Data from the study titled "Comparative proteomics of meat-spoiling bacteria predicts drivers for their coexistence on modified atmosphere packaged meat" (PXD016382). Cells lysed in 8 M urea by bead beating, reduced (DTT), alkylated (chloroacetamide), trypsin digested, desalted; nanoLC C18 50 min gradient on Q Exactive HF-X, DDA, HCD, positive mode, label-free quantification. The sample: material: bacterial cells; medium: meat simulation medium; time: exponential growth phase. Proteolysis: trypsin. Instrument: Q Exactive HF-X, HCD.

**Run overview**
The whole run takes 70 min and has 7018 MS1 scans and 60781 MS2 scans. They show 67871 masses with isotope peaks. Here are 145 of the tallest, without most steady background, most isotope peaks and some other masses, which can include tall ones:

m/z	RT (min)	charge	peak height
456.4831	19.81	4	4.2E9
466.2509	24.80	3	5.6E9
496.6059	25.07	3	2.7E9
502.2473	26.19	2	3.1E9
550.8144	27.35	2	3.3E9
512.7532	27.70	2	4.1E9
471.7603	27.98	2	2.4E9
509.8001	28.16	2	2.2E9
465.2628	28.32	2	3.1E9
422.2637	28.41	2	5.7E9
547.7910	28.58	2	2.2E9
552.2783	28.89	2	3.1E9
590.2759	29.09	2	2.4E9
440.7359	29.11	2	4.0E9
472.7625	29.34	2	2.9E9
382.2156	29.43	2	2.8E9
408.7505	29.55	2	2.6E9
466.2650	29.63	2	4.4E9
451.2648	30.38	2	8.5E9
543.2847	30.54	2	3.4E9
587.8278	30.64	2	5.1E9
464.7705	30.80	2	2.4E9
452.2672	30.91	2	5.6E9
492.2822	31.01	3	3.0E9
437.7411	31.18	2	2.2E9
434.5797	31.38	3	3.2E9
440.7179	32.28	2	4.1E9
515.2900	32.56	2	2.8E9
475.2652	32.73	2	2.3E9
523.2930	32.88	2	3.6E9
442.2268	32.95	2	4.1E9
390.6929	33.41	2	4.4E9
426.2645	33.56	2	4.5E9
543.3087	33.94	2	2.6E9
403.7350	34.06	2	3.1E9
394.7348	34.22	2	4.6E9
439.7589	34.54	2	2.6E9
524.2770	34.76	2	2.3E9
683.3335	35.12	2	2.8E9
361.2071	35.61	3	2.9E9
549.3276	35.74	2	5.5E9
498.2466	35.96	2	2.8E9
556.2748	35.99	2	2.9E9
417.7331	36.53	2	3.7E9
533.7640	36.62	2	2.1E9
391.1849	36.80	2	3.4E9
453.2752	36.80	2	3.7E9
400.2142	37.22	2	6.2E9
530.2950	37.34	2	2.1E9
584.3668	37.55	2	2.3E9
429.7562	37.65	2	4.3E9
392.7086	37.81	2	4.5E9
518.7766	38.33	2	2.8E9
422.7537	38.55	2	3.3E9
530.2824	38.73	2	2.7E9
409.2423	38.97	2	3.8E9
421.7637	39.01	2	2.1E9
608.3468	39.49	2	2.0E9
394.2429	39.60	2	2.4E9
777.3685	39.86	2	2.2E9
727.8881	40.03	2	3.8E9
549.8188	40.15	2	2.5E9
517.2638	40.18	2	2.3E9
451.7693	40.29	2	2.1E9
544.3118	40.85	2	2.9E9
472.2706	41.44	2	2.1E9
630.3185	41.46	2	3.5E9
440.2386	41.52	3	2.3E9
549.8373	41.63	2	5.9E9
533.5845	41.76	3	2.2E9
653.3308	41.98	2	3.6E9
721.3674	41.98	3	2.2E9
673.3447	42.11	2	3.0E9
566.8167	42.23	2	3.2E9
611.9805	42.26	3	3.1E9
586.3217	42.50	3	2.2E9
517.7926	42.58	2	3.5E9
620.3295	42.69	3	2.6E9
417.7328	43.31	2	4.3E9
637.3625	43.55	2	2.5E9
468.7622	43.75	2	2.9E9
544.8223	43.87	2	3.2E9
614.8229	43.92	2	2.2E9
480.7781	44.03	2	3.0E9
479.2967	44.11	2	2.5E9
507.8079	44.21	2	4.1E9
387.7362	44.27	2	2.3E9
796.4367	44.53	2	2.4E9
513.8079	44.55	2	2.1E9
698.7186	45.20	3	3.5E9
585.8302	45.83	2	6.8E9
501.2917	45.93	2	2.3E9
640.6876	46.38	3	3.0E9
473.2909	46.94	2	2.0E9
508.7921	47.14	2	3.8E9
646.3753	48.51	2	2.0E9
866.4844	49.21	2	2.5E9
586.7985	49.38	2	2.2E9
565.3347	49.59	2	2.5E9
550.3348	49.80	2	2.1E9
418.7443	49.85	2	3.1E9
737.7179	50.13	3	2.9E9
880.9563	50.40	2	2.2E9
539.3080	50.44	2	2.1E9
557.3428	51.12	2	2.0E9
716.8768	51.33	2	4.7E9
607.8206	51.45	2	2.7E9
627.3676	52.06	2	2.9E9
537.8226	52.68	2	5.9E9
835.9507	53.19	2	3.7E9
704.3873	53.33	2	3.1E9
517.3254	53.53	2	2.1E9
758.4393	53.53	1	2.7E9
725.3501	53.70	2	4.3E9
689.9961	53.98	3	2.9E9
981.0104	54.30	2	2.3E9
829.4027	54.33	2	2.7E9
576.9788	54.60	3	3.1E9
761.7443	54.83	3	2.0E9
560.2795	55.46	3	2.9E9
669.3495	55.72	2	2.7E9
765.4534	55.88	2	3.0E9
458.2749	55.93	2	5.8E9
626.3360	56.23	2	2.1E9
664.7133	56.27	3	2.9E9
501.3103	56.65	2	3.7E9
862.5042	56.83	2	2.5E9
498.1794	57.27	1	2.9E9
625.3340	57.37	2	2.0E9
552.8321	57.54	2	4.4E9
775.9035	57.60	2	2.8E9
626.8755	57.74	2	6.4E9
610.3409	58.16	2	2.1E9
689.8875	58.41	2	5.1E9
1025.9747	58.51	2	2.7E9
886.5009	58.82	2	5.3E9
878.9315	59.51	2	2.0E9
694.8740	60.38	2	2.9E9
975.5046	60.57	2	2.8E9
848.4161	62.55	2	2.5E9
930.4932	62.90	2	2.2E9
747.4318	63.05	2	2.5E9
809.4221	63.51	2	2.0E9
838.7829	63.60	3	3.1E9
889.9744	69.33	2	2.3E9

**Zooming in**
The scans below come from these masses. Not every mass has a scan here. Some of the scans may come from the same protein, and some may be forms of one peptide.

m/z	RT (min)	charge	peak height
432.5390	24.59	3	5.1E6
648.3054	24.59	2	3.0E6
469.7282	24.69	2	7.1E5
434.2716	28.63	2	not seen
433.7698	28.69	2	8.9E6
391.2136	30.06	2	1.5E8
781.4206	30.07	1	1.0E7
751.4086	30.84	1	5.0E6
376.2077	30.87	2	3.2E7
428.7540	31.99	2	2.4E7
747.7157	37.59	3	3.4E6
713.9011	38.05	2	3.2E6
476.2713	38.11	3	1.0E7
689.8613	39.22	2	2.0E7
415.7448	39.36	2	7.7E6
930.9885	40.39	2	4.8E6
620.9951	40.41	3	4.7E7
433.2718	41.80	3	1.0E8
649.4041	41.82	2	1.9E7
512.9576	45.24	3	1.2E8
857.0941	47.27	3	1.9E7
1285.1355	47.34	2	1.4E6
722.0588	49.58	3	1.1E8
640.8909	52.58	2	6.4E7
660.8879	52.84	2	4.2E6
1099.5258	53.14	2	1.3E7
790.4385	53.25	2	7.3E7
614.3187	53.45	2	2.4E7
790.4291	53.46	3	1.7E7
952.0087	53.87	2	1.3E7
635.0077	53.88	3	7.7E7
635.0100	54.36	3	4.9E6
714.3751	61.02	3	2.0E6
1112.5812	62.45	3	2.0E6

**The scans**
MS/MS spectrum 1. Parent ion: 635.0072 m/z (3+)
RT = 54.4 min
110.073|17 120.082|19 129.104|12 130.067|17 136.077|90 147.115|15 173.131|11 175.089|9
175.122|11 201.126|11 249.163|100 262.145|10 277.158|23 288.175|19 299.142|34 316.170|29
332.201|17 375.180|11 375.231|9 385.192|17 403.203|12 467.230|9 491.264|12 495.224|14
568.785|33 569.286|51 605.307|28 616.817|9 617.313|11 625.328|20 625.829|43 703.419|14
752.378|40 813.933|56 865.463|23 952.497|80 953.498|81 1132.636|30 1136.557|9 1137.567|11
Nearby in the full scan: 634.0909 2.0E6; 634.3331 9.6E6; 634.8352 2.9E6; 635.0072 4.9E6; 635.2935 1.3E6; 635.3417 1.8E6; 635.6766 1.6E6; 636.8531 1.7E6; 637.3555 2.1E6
Interpreted peaks:
  249.163 a2+
  136.077 imm(Y)
  813.933 y14++
  1132.636 y10+
  277.158 b2+
  120.082 imm(F)
  288.175 y5++
  110.073 imm(H)
  147.115 y1+
  495.224 internal VEEH
  129.104 y1-H2O+
  262.145 y2+
  375.231 y3+
Possible sequences:
1. YIVEEHPDVFVTVLDK | good, 90%

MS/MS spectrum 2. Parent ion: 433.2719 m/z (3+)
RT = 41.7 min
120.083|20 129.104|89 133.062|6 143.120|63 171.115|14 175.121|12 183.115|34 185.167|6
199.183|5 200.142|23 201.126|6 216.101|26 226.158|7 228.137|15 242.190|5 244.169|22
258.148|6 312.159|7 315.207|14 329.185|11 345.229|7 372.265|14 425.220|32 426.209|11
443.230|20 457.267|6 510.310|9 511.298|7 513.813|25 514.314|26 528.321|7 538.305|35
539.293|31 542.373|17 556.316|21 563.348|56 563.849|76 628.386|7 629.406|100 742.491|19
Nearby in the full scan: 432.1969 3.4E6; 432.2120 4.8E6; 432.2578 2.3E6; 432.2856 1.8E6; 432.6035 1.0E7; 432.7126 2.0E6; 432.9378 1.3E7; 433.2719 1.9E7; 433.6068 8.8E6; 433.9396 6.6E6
Interpreted peaks:
  629.406 y6+
  129.104 y1-H2O+
  143.120 internal GI-CO
  538.305 b5-H2O+
  183.115 internal VT-H2O
  425.220 b4-H2O+
  539.293 b5-NH3+
  216.101 internal TN
  200.142 a2+
  244.169 y2+
  556.316 b5+
  443.230 b4+
  742.491 y7+
  542.373 y5+
  228.137 b2+
  315.207 y6++
  171.115 internal GI
  372.265 y3+
  329.185 b3+
  226.158 y2-H2O+
  312.159 b3-NH3+
  528.321 a5+
  258.148 internal ISG
  201.126 internal VT
  242.190 internal IK
Possible sequences:
1. QVTNIISGIKPK | firm, 99%

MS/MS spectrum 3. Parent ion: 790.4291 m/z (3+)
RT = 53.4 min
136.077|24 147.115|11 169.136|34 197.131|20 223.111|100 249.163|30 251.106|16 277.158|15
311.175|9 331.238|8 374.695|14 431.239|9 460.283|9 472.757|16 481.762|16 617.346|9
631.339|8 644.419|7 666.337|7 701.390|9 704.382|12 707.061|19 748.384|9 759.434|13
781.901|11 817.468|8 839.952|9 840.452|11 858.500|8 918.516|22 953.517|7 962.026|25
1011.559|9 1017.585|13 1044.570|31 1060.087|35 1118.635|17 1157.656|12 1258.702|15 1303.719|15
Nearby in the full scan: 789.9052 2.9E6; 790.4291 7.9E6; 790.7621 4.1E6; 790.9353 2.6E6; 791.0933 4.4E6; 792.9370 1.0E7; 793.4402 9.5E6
Interpreted peaks:
  223.111 a2+
  1060.087 y20++
  169.136 internal PV-CO
  1044.570 y10+
  962.026 y18++
  136.077 imm(Y)
  197.131 internal PV
  707.061 y20+++
  251.106 b2+
  1258.702 y12+
  759.434 y7+
  1157.656 y11+
  147.115 y1+
  311.175 internal PVN
  1011.559 y19++
  460.283 y4+
  858.500 y8+
  331.238 y3+
  953.517 y18-NH3++
Possible sequences:
1. SYPVNTAQHLTIGEVDAIELAK | firm, 99%
Looks chimeric with: YLGQTVTLSGWVQK, charge 2, m/z 790.44; its peaks: b2+ 277.158, y5+ 617.346, y6+ 704.382, y7+ 817.468, y8+ 918.516, y9+ 1017.585, y10+ 1118.635, y12+ 1303.719

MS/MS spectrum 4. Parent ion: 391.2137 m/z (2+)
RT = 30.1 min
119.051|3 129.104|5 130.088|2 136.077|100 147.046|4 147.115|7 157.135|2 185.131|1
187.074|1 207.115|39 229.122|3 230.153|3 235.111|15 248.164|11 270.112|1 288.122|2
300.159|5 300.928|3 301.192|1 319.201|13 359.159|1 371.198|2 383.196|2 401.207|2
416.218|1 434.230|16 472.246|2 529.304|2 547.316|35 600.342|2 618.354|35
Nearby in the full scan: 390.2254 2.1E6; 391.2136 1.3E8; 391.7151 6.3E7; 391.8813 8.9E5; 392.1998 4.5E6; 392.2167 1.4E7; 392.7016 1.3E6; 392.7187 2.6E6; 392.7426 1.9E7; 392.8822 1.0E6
Interpreted peaks:
  136.077 imm(Y)
  207.115 a2+
  618.354 y6+
  547.316 y5+
  434.230 y4+
  235.111 b2+
  319.201 y3+
  248.164 y2+
  147.115 y1+
  300.159 internal AID
  129.104 y1-H2O+
  230.153 y2-H2O+
  229.122 internal ID
  130.088 y1-NH3+
  529.304 y5-H2O+
  401.207 internal IDAT
  157.135 internal AI-CO
  371.198 internal AIDA
  288.122 internal DAT
  600.342 y6-H2O+
  416.218 y4-H2O+
  187.074 internal DA
  185.131 internal AI
  301.192 y3-H2O+
  270.112 internal DAT-H2O
Possible sequences:
1. YAIDATK | firm, 99%

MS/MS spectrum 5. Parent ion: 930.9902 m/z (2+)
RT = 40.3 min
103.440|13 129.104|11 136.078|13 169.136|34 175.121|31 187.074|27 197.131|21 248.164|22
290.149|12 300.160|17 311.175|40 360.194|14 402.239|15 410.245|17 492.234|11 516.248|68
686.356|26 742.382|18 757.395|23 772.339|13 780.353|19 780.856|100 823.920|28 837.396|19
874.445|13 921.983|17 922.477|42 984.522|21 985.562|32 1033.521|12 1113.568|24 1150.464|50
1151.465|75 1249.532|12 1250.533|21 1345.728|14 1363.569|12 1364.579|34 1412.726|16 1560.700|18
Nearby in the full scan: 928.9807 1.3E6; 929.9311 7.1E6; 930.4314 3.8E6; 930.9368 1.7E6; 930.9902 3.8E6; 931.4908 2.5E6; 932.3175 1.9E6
Interpreted peaks:
  516.248 y4+
  922.477 precursor-NH3++
  175.121 y1+
  823.920 y15++
  686.356 y6+
  1113.568 y10+
  757.395 y7+
  197.131 b2-H2O+
  984.522 y9+
  742.382 y14++
  921.983 precursor-H2O++
  1412.726 y13+
  1345.728 b13+
  360.194 b3-H2O+
  874.445 y16++
  136.078 imm(Y)
  290.149 y2+
Possible sequences:
1. LTYAGNKENLAGLPEDR | firm, 99%
Looks chimeric with: GELPVNVGNDEQDEDTK, charge 2, m/z 929.93; its peaks: b2+ 187.074, y2+ 248.164, b3+ 300.160, y4+ 492.234, y10+ 1150.464, y11+ 1249.532

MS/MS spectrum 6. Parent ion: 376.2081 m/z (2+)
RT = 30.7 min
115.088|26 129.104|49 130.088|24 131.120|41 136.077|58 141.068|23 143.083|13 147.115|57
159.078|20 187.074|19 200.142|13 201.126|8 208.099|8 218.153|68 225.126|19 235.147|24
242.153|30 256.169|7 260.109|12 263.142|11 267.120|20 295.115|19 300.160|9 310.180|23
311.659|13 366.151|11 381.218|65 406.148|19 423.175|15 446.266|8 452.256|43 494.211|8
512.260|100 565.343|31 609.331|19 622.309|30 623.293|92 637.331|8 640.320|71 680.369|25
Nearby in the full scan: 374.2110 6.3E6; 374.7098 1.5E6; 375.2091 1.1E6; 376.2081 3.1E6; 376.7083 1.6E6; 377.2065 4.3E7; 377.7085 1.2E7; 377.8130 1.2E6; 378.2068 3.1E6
Interpreted peaks:
  218.153 y2+
  136.077 imm(Y)
  147.115 y1+
  129.104 y1-H2O+
  115.088 a2+
  680.369 y6+
  130.088 y1-NH3+
  609.331 y5+
  200.142 y2-H2O+
  143.083 b2+
  201.126 y2-NH3+
  446.266 y4+
Possible sequences:
1. AAYDIAK | good, 95%
Looks chimeric with: ADIAAYK, charge 2, m/z 376.21; its peaks: b2+ 187.074, b3+ 300.160, y2+ 310.180, y3+ 381.218, y4+ 452.256, y5+ 565.343

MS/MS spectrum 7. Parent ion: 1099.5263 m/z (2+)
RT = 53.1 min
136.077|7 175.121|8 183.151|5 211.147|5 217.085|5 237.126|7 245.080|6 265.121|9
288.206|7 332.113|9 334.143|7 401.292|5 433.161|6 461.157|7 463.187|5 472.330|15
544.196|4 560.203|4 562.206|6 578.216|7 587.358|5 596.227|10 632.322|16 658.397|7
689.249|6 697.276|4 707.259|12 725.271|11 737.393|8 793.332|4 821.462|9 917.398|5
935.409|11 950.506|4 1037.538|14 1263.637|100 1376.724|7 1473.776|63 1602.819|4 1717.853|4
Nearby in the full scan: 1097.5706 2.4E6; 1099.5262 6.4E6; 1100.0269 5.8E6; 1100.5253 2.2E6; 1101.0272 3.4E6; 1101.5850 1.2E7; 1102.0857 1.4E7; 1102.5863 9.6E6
Interpreted peaks:
  1263.637 y11+
  1473.776 y13+
  632.322 y11++
  472.330 y4+
  1037.538 y9+
  707.259 b6-H2O+
  935.409 b8+
  725.271 b6+
  596.227 b5+
  821.462 y7+
  265.121 b2+
  332.113 internal SED
  737.393 y13++
  175.121 y1+
  288.206 y2+
  658.397 y6+
  136.077 imm(Y)
  334.143 b3-H2O+
  461.157 internal SEDE
  237.126 a2+
  578.216 b5-H2O+
  1376.724 y12+
  433.161 internal TSED
  245.080 internal ED
  463.187 b4-H2O+
  587.358 y5+
  917.398 b8-H2O+
  211.147 internal PL
  183.151 internal PL-CO
  217.085 internal SE
  401.292 y3+
  1602.819 y14+
  950.506 y8+
  1717.853 y15+
  697.276 a6+
Possible sequences:
1. YTSEDEPLPESEYADAIIR | firm, 99%

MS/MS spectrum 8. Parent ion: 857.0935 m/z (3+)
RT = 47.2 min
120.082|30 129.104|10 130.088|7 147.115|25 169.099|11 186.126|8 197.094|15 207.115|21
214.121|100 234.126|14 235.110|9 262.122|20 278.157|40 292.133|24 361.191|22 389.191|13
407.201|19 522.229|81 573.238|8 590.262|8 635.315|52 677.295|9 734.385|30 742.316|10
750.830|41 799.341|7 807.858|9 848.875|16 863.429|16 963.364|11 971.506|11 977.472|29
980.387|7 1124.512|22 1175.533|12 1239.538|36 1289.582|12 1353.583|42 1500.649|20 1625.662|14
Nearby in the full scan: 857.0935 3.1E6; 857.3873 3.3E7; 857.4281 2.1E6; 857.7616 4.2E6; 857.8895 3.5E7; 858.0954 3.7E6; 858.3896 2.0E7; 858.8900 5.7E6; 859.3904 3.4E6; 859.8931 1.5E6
Interpreted peaks:
  120.082 imm(F)
  147.115 y1+
  292.133 b3+
  207.115 a2+
  971.506 y8+
  129.104 y1-H2O+
  235.110 b2+
  130.088 y1-NH3+
Possible sequences:
1. SFGLQATISNTSNNYGPYQHIEK | tentative, 60%

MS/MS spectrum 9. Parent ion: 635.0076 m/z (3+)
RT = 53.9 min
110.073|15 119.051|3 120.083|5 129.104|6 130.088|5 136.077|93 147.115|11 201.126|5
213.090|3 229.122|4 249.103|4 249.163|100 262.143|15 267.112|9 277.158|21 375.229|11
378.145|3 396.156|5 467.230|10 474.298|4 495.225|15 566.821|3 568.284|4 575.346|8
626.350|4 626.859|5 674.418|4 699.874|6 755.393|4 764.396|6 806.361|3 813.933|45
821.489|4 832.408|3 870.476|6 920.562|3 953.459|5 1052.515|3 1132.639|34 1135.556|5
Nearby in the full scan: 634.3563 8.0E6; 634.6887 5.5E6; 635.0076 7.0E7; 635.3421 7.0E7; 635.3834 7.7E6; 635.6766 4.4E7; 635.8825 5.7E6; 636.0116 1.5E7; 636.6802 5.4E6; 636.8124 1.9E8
The same precursor as scan 1 and at about the same time. The peaks in common include scan 1's b2+, y1+, y2+, y3+, y10+ and y14++.
Interpreted peaks:
  249.163 a2+
  136.077 imm(Y)
  813.933 y14++
  1132.639 y10+
  277.158 b2+
  495.225 internal VEEH
  262.143 y2+
  110.073 imm(H)
  147.115 y1+
  375.229 y3+
  267.112 internal EH
  575.346 y5+
  870.476 y15++
  764.396 y13++
  129.104 y1-H2O+
  699.874 y12++
  130.088 y1-NH3+
  396.156 internal EEH
  120.083 imm(F)
  201.126 internal VT
  474.298 y4+
  229.122 internal VE
  755.393 y13-H2O++
  249.103 internal EH-H2O
  674.418 y6+
  821.489 y7+
  626.350 y11-H2O++
  378.145 internal EEH-H2O
  566.821 y10++
  213.090 internal PD
  920.562 y8+
Possible sequences:
1. YIVEEHPDVFVTVLDK | firm, 99%

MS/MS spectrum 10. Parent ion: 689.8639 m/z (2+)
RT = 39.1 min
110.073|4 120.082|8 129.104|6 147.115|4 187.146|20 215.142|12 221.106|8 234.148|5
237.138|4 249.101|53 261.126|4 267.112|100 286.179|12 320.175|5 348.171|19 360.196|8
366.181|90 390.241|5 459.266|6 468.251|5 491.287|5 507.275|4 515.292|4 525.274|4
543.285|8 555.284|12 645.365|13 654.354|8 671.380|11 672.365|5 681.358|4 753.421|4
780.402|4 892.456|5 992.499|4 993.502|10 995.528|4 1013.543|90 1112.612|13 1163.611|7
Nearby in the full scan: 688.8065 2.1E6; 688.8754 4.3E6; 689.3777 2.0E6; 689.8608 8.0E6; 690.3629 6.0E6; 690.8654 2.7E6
Interpreted peaks:
  267.112 b2+
  366.181 b3+
  1013.543 y9+
  249.101 b2-H2O+
  348.171 b3-H2O+
  1112.612 y10+
  286.179 internal VVS
  555.284 y5+
  654.354 y6+
  360.196 internal VPY
  129.104 y1-H2O+
  459.266 internal VPYV
  234.148 y2+
  468.251 y4+
  147.115 y1+
  753.421 y7+
  110.073 imm(H)
  237.138 internal HV
  995.528 y9-H2O+
  261.126 internal PY
  507.275 y9++
Possible sequences:
1. EHVPYVVSYASK | firm, 99%

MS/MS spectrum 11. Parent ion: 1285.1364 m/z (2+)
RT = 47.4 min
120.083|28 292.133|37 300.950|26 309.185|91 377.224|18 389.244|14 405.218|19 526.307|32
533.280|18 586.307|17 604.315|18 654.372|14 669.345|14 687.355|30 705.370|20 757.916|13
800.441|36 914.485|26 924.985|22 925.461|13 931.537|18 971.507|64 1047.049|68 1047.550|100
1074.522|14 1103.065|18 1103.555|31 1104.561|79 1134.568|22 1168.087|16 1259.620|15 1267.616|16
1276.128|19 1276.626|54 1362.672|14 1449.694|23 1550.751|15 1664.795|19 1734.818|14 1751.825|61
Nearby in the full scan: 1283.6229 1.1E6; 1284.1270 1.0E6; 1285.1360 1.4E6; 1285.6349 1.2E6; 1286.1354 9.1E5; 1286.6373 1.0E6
Interpreted peaks:
  971.507 y8+
  1751.825 y15+
  1276.626 precursor-NH3++
  292.133 b3+
  800.441 b8-H2O+
  526.307 y4+
  1103.555 b11-NH3+
  687.355 b7-H2O+
  120.083 imm(F)
  914.485 y7+
  1449.694 y12+
  1134.568 y9+
  705.370 b7+
  405.218 b4+
  1664.795 y14+
  1276.128 precursor-H2O++
  604.315 b6+
  377.224 a4+
  533.280 b5+
  586.307 b6-H2O+
  1168.087 y21++
  1550.751 y13+
  1074.522 y19-NH3++
  1734.818 b17-H2O+
  654.372 y5+
  389.244 y3+
  1362.672 y11+
Possible sequences:
1. SFGLQATISNTSNNYGPYQHIEK | firm, 99%

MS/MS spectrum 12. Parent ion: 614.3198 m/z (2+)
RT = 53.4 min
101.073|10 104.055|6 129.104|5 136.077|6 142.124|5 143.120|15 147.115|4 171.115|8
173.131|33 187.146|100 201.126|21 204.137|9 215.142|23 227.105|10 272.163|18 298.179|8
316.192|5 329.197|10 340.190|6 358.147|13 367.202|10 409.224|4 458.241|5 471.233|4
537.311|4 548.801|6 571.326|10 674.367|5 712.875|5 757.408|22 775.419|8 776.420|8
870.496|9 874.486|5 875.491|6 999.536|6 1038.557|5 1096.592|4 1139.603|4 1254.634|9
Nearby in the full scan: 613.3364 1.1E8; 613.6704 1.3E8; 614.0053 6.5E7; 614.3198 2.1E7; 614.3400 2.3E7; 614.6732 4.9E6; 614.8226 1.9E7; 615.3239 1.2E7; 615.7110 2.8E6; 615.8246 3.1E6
Interpreted peaks:
  757.408 y6+
  358.147 b3+
  571.326 y5+
  329.197 y3+
  870.496 y7+
  999.536 y8+
  548.801 y9++
  340.190 internal PEI
  104.055 imm(M)
  458.241 y4+
  1096.592 y9+
  471.233 b4+
Possible sequences:
1. MPEIWIEPGR | firm, 98%
Looks chimeric with: TITVAVDTYVTHAVYGK, charge 3, m/z 613.34; its peaks: y1+ 147.115, y2+ 204.137, b2+ 215.142, b3+ 316.192, y3+ 367.202, y5+ 537.311, y6+ 674.367, y7+ 775.419, y8+ 874.486

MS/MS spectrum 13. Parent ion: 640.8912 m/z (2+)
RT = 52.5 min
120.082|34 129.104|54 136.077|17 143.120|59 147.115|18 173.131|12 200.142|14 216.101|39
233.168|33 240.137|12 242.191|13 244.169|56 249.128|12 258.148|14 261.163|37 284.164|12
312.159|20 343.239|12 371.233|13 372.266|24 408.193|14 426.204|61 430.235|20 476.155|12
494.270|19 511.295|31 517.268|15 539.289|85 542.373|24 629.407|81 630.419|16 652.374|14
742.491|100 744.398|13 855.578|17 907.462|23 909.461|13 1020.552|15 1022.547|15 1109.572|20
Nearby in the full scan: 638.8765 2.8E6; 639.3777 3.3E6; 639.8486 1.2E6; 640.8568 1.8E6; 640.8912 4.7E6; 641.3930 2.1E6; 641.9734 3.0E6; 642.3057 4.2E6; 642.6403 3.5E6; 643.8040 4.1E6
Compared with scan 2, this peptide measures about 17.03 Da lighter. Shared peaks include that scan's y2+, y3+, y5+, y6+ and y7+. Moved by the same mass: scan 2's b3+ to 312.159, b4+ to 426.204, b5+ to 539.289.
Interpreted peaks:
  742.491 y7+
  539.289 b5+
  629.407 y6+
  426.204 b4+
  244.169 y2+
  129.104 y1-H2O+
  216.101 internal TN
  511.295 a5+
  372.266 y3+
  542.373 y5+
  312.159 b3+
  147.115 y1+
  855.578 y8+
  652.374 b6+
  258.148 internal ISG
  408.193 b4-H2O+
  371.233 internal IISG
  242.191 internal IK
  240.137 internal ISG-H2O
  284.164 a3+
Possible sequences:
1. (-17.03)-QVTNIISGIKPK | firm, 99%
Looks chimeric with: LFIYNISPADK, charge 2, m/z 640.86; its peaks: b2+ 261.163, y4+ 430.235, y5+ 517.268, y7+ 744.398, y8+ 907.462, y9+ 1020.552

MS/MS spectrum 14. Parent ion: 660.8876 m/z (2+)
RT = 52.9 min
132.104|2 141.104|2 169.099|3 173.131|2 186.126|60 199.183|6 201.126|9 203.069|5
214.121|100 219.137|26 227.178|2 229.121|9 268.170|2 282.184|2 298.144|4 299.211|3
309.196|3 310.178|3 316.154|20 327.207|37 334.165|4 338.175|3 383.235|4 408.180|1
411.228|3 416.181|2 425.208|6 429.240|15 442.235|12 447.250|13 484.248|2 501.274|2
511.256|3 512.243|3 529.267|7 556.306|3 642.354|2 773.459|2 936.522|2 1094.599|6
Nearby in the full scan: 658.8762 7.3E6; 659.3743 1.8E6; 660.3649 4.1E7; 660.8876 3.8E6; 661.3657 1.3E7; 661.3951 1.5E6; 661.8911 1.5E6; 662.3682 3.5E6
Interpreted peaks:
  1094.599 y10+
  199.183 a2+
  773.459 y7+
  227.178 b2+
  936.522 y8+
Possible sequences:
1. IIGTYTLIEAAR | speculative, 30%

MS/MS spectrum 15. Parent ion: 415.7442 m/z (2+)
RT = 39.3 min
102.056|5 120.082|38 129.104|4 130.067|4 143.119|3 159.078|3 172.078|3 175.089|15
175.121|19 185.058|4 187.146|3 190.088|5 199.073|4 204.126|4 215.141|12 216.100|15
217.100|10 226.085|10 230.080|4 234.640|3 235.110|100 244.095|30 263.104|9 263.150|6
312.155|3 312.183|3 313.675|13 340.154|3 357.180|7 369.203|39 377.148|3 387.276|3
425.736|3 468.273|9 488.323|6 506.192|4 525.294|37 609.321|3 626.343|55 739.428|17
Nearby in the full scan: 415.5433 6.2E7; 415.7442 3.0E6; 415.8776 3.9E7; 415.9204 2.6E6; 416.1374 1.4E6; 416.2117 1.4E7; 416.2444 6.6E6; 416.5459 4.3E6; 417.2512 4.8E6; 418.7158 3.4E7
Interpreted peaks:
  175.121 y1+
  488.323 y4+
  230.080 b2+
  387.276 y3+
Possible sequences:
1. DNITVLR | tentative, 45%

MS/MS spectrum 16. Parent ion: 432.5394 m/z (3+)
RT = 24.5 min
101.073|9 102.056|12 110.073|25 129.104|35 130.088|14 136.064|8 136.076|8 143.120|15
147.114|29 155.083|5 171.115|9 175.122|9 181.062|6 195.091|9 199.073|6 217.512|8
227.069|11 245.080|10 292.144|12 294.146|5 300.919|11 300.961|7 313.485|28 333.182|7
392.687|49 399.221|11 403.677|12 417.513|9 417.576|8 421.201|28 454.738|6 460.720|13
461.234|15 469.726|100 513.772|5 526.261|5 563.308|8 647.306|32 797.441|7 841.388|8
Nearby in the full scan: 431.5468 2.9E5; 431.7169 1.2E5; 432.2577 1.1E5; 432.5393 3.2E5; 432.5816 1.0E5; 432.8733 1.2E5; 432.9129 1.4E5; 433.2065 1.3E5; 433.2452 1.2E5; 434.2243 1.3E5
Interpreted peaks:
  469.726 y10++
  392.687 y8++
  129.104 y1-H2O+
  647.306 y7+
  147.114 y1+
  421.201 y9++
  313.485 y10+++
  110.073 imm(H)
  461.234 y5+
  130.088 y1-NH3+
  460.720 y10-H2O++
  102.056 a1+
  292.144 internal PGH
  227.069 b2-H2O+
  245.080 b2+
  195.091 internal GH
  841.388 y9+
  333.182 y3+
  155.083 internal PG
  526.261 y11++
Possible sequences:
1. EDLPGHGEGAGEK | firm, 99%

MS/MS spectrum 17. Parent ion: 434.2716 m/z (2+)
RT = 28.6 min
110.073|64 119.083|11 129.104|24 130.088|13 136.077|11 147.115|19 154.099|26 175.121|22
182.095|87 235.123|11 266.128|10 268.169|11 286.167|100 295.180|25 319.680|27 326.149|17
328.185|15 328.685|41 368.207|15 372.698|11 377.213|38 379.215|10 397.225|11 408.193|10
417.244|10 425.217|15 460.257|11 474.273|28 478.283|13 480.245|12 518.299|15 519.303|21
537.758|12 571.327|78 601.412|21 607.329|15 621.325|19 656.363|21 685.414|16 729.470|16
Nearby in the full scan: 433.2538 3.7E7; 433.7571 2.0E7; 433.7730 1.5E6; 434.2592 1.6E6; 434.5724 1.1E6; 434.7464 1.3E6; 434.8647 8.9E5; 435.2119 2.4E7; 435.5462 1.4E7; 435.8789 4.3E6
Interpreted peaks:
  110.073 imm(H)
  175.121 y1+
  601.412 y5+
  729.470 y6+
  379.215 b3+
  266.128 b2+
Possible sequences:
1. HQLIVTR picked at isotope +1 | tentative, 45%

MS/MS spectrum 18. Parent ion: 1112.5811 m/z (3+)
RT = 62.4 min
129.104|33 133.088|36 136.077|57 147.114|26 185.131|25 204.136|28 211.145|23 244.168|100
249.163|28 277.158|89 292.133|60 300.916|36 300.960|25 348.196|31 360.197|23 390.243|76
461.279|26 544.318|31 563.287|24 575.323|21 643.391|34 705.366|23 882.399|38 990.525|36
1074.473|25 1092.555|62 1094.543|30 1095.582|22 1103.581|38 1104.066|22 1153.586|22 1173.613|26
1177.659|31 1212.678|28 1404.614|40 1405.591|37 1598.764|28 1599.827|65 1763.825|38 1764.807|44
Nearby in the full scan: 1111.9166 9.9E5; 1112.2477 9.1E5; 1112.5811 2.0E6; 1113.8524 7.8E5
Interpreted peaks:
  244.168 y2+
  136.077 imm(Y)
  990.525 y10+
  129.104 y1-H2O+
  348.196 b3+
  147.114 y1+
  185.131 b2+
  563.287 y5+
  705.366 y7+
  1153.586 y11+
  575.323 b5+
Possible sequences:
1. AIYQVAQQEGIHADIVSGGELYTALAAGFDPK picked at isotope +3 | good, 85%

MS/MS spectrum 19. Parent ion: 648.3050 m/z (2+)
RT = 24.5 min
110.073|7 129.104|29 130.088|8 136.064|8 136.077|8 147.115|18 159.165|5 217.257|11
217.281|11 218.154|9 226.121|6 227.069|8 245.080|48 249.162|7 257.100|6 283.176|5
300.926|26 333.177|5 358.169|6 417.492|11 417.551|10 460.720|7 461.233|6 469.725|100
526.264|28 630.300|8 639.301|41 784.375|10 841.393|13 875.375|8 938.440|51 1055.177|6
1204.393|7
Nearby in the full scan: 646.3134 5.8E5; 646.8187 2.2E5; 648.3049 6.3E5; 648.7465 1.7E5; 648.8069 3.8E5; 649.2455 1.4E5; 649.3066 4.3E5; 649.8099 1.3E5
Same neutral mass as scan 16, at another charge and at about the same time. The peaks in common include that scan's b2+, y1+, y3+, y5+, y9+, y10++ and y11++.
Interpreted peaks:
  469.725 y10++
  938.440 y10+
  245.080 b2+
  639.301 precursor-H2O++
  129.104 y1-H2O+
  526.264 y11++
  147.115 y1+
  841.393 y9+
  784.375 y8+
  130.088 y1-NH3+
  227.069 b2-H2O+
  460.720 y10-H2O++
  110.073 imm(H)
  461.233 y5+
  358.169 b3+
  333.177 y3+
Possible sequences:
1. EDLPGHGEGAGEK | firm, 99%

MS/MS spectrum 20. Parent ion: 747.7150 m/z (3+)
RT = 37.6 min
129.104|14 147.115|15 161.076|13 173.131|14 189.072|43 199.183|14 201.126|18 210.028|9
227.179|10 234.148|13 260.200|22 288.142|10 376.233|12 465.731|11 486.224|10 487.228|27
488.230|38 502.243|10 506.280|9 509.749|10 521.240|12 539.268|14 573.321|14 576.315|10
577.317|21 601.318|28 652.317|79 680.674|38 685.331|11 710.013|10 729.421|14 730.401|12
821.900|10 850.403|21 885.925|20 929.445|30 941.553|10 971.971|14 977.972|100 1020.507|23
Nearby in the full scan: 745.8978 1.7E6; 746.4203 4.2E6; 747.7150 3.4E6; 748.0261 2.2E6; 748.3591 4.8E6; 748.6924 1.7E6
Interpreted peaks:
  680.674 y19+++
  1020.507 y19++
  850.403 y8+
  201.126 b2+
  147.115 y1+
  173.131 a2+
  129.104 y1-H2O+
  971.971 y18++
  234.148 y2+
Possible sequences:
1. ISPGISAHTHEFISTGQQDSK picked at isotope +1 | good, 90%

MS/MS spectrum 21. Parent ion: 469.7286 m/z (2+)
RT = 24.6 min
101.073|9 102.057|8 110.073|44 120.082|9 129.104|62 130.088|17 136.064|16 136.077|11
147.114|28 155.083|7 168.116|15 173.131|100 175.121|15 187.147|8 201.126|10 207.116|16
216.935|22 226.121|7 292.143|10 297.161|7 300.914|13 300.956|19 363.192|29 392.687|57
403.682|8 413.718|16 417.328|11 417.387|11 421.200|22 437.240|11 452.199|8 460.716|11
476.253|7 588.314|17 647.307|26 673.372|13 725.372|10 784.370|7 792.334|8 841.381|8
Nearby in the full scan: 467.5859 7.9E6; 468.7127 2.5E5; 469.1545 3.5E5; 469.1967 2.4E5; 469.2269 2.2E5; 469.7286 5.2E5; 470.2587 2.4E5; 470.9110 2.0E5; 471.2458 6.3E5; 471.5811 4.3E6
Relative to scan 16, the neutral mass is about 357.15 Da lighter. Shared peaks include that scan's y1+, y7+, y8++ and y9++.
Interpreted peaks:
  129.104 y1-H2O+
  392.687 y8++
  110.073 imm(H)
  147.114 y1+
  647.307 y7+
  421.200 y9++
  130.088 y1-NH3+
  460.716 precursor-H2O++
  292.143 b3+
  792.334 b9+
  102.057 imm(E)
  155.083 b2+
  784.370 y8+
Possible sequences:
1. PGHGEGAGEK | fair, 70%

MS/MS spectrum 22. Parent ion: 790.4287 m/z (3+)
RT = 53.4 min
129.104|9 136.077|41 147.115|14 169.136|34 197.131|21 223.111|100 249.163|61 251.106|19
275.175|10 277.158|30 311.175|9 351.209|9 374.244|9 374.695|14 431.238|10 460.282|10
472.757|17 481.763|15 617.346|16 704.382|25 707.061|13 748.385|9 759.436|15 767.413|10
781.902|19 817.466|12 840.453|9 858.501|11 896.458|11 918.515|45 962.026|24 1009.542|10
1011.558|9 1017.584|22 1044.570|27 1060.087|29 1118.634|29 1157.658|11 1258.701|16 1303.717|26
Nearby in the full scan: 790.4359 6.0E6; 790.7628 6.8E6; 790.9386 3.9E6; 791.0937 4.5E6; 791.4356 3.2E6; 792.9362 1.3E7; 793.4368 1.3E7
The same precursor as scan 3 and at about the same time. The peaks in common include scan 3's y8+, y10+, y11+, y12+, y18++, y19++, y20++ and y20+++.
Interpreted peaks:
  223.111 a2+
  136.077 imm(Y)
  1060.087 y20++
  1044.570 y10+
  962.026 y18++
  251.106 b2+
  1258.701 y12+
  759.436 y7+
  147.115 y1+
  707.061 y20+++
  1157.658 y11+
  858.501 y8+
  460.282 y4+
  129.104 y1-H2O+
  311.175 internal PVN
  1011.558 y19++
Possible sequences:
1. SYPVNTAQHLTIGEVDAIELAK | good, 90%
Looks chimeric with: YLGQTVTLSGWVQK, charge 2, m/z 790.44; its peaks: y2+ 275.175, b2+ 277.158, y3+ 374.244, y5+ 617.346, y6+ 704.382, y7+ 817.466, y8+ 918.515, y9+ 1017.584, y10+ 1118.634, y12+ 1303.717

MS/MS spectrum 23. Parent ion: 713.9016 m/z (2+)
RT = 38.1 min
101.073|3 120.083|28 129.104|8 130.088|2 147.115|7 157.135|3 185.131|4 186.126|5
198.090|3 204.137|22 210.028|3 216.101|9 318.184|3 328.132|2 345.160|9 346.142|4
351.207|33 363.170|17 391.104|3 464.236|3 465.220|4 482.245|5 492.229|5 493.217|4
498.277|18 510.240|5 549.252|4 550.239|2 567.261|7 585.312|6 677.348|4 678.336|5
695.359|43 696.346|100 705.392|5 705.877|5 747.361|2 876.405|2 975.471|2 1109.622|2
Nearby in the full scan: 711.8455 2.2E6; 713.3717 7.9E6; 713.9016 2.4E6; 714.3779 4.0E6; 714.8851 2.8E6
Interpreted peaks:
  120.083 imm(F)
  204.137 y2+
  129.104 y1-H2O+
  147.115 y1+
  705.392 precursor-NH3++
  318.184 b6++
  1109.622 b10+
  130.088 y1-NH3+
Possible sequences:
1. NPRPAVVFVENGK | good, 90%

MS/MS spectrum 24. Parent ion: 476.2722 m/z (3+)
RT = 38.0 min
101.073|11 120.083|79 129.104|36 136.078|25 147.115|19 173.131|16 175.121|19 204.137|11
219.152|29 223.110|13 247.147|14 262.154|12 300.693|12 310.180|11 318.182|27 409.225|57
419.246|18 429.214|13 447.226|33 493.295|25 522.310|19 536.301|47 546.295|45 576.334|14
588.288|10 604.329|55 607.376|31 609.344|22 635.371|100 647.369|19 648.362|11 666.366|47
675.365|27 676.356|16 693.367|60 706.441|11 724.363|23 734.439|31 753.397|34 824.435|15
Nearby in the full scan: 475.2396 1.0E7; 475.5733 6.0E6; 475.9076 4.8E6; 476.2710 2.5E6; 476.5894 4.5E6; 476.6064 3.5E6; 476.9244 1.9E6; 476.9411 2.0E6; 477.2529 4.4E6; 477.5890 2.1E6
Interpreted peaks:
  635.371 b6+
  120.083 imm(F)
  693.367 y6+
  536.301 b5+
  546.295 y5+
  129.104 y1-H2O+
  447.226 y4+
  734.439 b7+
  607.376 a6+
  219.152 internal VF-CO
  318.182 y3+
  147.115 y1+
  247.147 internal VF
  429.214 y4-H2O+
  648.362 y12-NH3++
  204.137 y2+
  706.441 a7+
Possible sequences:
1. NPRPAVVFVENGK | firm, 99%

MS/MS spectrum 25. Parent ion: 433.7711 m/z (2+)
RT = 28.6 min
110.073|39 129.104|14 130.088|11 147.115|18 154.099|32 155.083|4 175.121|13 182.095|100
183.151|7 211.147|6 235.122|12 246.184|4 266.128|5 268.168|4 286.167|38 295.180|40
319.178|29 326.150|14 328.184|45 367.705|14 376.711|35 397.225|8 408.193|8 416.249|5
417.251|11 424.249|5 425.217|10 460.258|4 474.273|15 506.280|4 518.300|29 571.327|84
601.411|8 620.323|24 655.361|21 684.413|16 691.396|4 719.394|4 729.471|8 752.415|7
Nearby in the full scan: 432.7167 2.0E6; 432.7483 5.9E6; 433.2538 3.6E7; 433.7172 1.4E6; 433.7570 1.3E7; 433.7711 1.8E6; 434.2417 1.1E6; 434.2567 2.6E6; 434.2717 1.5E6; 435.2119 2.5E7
Interpreted peaks:
  110.073 imm(H)
  474.273 b4-H2O+
  175.121 y1+
  729.471 y6+
  601.411 y5+
  266.128 b2+
Possible sequences:
1. HQLIVTR | good, 90%

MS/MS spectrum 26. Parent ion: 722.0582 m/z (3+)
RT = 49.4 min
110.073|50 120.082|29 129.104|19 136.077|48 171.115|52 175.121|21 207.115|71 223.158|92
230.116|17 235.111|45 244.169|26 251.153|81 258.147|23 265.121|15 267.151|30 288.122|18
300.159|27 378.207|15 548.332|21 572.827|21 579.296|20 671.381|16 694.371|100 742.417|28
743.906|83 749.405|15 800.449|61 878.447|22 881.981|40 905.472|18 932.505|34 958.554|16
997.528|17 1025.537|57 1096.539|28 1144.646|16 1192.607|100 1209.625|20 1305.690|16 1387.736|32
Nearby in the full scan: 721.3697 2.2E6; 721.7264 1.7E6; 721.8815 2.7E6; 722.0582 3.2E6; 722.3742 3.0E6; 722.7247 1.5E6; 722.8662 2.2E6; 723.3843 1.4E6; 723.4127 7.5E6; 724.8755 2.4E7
Interpreted peaks:
  694.371 y13++
  743.906 y14++
  800.449 y15++
  1025.537 y19++
  171.115 b2+
  136.077 imm(Y)
  881.981 y16++
  932.505 y17++
  1387.736 y13+
  300.159 b3+
  258.147 internal EK
  572.827 y10++
  175.121 y1+
  288.122 internal GET
  1144.646 y10+
  265.121 internal TY
  378.207 internal TYL
Possible sequences:
1. IGETYLVGAN(+0.98)GEKDNITVLR picked at isotope +1 | fair, 70%

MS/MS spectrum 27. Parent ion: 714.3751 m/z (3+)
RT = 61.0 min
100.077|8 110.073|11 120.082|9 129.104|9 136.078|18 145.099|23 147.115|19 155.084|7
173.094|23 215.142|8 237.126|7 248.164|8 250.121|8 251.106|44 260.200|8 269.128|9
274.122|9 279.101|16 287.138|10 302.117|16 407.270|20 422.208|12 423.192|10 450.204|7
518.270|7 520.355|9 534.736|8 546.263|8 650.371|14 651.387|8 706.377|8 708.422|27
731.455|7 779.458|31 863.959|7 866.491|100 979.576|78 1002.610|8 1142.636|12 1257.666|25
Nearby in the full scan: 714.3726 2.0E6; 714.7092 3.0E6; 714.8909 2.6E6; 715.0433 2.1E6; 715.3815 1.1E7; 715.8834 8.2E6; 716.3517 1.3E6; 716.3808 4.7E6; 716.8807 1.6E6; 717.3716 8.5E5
Interpreted peaks:
  147.115 y1+
  136.078 imm(Y)
  302.117 b2+
  110.073 imm(H)
  274.122 a2+
  129.104 y1-H2O+
  1002.610 y9+
  534.736 b8++
  248.164 y2+
  731.455 y6+
  863.959 y15++
Possible sequences:
1. DWIHTYDHATAVWAILTK | good, 90%
Looks chimeric with: ATNYLSAGMIFLK, charge 2, m/z 714.89; its peaks: b2+ 173.094, y2+ 260.200, b3+ 287.138, y3+ 407.270, b4+ 450.204, y4+ 520.355, y6+ 708.422, y7+ 779.458, y8+ 866.491, y9+ 979.576, y10+ 1142.636

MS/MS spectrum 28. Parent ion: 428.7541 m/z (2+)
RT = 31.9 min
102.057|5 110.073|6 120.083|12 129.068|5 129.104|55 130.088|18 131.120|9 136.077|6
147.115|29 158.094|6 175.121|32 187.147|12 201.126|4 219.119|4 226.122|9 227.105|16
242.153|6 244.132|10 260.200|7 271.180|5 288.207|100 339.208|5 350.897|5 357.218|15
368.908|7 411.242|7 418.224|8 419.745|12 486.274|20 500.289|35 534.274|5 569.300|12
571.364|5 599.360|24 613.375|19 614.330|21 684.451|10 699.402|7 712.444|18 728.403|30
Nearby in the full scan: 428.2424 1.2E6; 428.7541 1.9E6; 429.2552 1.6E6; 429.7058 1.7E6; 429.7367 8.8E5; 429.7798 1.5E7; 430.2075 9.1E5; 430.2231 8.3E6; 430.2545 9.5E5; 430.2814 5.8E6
Interpreted peaks:
  288.207 y2+
  500.289 y4+
  175.121 y1+
  728.403 y6+
  613.375 y5+
  227.105 b2-NH3+
  357.218 b3+
  419.745 precursor-H2O++
  569.300 b5+
  244.132 b2+
  226.122 b2-H2O+
  158.094 y1-NH3+
  339.208 b3-H2O+
  271.180 y2-NH3+
Possible sequences:
1. KDIPDLR | firm, 99%

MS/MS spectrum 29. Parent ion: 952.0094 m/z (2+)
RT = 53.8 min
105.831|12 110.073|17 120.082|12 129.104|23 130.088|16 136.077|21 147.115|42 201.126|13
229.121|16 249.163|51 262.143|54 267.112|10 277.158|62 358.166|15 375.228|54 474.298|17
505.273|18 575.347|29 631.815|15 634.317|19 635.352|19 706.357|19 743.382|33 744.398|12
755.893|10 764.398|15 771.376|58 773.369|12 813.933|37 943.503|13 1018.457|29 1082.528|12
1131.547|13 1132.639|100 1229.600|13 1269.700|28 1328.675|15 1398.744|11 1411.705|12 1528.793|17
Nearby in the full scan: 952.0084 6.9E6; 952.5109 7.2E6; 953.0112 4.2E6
Same neutral mass as scan 9, at another charge and at about the same time. Recurring here: that scan's y1+, y2+, y3+, y4+, y5+, y10+, y13++ and y14++.
Interpreted peaks:
  1132.639 y10+
  277.158 b2+
  771.376 b6+
  262.143 y2+
  375.228 y3+
  249.163 a2+
  147.115 y1+
  813.933 y14++
  743.382 a6+
  575.347 y5+
  1269.700 y11+
  129.104 y1-H2O+
  136.077 imm(Y)
  635.352 y11++
  634.317 b5+
  706.357 b12-H2O++
  505.273 b4+
  1528.793 b13+
  110.073 imm(H)
  474.298 y4+
  130.088 y1-NH3+
  229.121 internal VE
  1328.675 b11+
  764.398 y13++
  358.166 internal VEE
  201.126 internal VT
  943.503 precursor-NH3++
  1229.600 b10+
  120.082 imm(F)
  1411.705 b12-H2O+
  1082.528 b9+
  1398.744 y12+
  267.112 internal EH
  755.893 b13-H2O++
Possible sequences:
1. YIVEEHPDVFVTVLDK | firm, 99%

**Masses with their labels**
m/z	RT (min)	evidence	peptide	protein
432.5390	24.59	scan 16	EDLPGHGEGAGEK	rfbB
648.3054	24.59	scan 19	EDLPGHGEGAGEK	rfbB
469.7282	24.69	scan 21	PGHGEGAGEK (uncertain)	rfbB, if the peptide is right
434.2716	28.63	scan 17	HQLIVTR picked at isotope +1 (only a guess)	lysA, if the peptide is right
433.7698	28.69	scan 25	HQLIVTR	lysA
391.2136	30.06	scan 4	YAIDATK	rfbB
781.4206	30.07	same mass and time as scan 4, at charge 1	YAIDATK	rfbB
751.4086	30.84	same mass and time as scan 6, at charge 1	AAYDIAK	lysA
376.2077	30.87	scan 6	AAYDIAK	lysA
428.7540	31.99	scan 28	KDIPDLR	lysA
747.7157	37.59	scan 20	ISPGISAHTHEFISTGQQDSK picked at isotope +1	lysA
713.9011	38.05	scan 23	NPRPAVVFVENGK	lysA
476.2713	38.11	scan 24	NPRPAVVFVENGK	lysA
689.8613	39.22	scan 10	EHVPYVVSYASK	lysA
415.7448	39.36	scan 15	DNITVLR (only a guess)	a variant or close relative of rfbB, if the peptide is right
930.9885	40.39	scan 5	LTYAGNKENLAGLPEDR	rfbB
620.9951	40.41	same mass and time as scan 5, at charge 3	LTYAGNKENLAGLPEDR	rfbB
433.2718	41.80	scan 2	QVTNIISGIKPK	rfbB
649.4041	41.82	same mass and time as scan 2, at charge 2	QVTNIISGIKPK	rfbB
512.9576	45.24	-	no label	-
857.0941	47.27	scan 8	SFGLQATISNTSNNYGPYQHIEK (uncertain)	rfbB, if the peptide is right
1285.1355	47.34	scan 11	SFGLQATISNTSNNYGPYQHIEK	rfbB
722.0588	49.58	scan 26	IGETYLVGAN(+0.98)GEKDNITVLR picked at isotope +1 (uncertain)	a variant or close relative of rfbB, if the peptide is right
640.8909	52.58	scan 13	(-17.03)-QVTNIISGIKPK	rfbB
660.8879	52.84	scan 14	IIGTYTLIEAAR (only a guess)	rfbB, if the peptide is right
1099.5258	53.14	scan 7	YTSEDEPLPESEYADAIIR	lysA
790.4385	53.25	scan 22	SYPVNTAQHLTIGEVDAIELAK	lysA
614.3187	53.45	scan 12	MPEIWIEPGR	lysA
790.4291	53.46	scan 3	SYPVNTAQHLTIGEVDAIELAK	lysA
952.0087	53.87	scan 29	YIVEEHPDVFVTVLDK	rfbB
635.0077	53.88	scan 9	YIVEEHPDVFVTVLDK	rfbB
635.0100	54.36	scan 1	YIVEEHPDVFVTVLDK	rfbB
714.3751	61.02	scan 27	DWIHTYDHATAVWAILTK	rfbB
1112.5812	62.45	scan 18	AIYQVAQQEGIHADIVSGGELYTALAAGFDPK picked at isotope +3	lysA

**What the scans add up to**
- Scans 1, 2, 4, 5, 9, 11, 13, 16, 19, 27 and 29: 7 peptides of dTDP-glucose 4,6-dehydratase (rfbB, A0AB35FXM6). These scans cover residues 23-55, 136-148, 178-200, 205-216, 226-243 and 291-297 of its 345 residues. Scans 8, 14, 15, 21 and 26 may belong here too.
- Scans 3, 6, 7, 10, 12, 18, 20, 22, 23, 24, 25 and 28: 10 peptides of Diaminopimelate decarboxylase (lysA, A0ABS7V2J7). These scans cover residues 2-23, 51-62, 68-99, 152-172, 184-190, 245-263, 276-285, 302-308 and 393-412 of its 432 residues. Scan 17 may belong here too.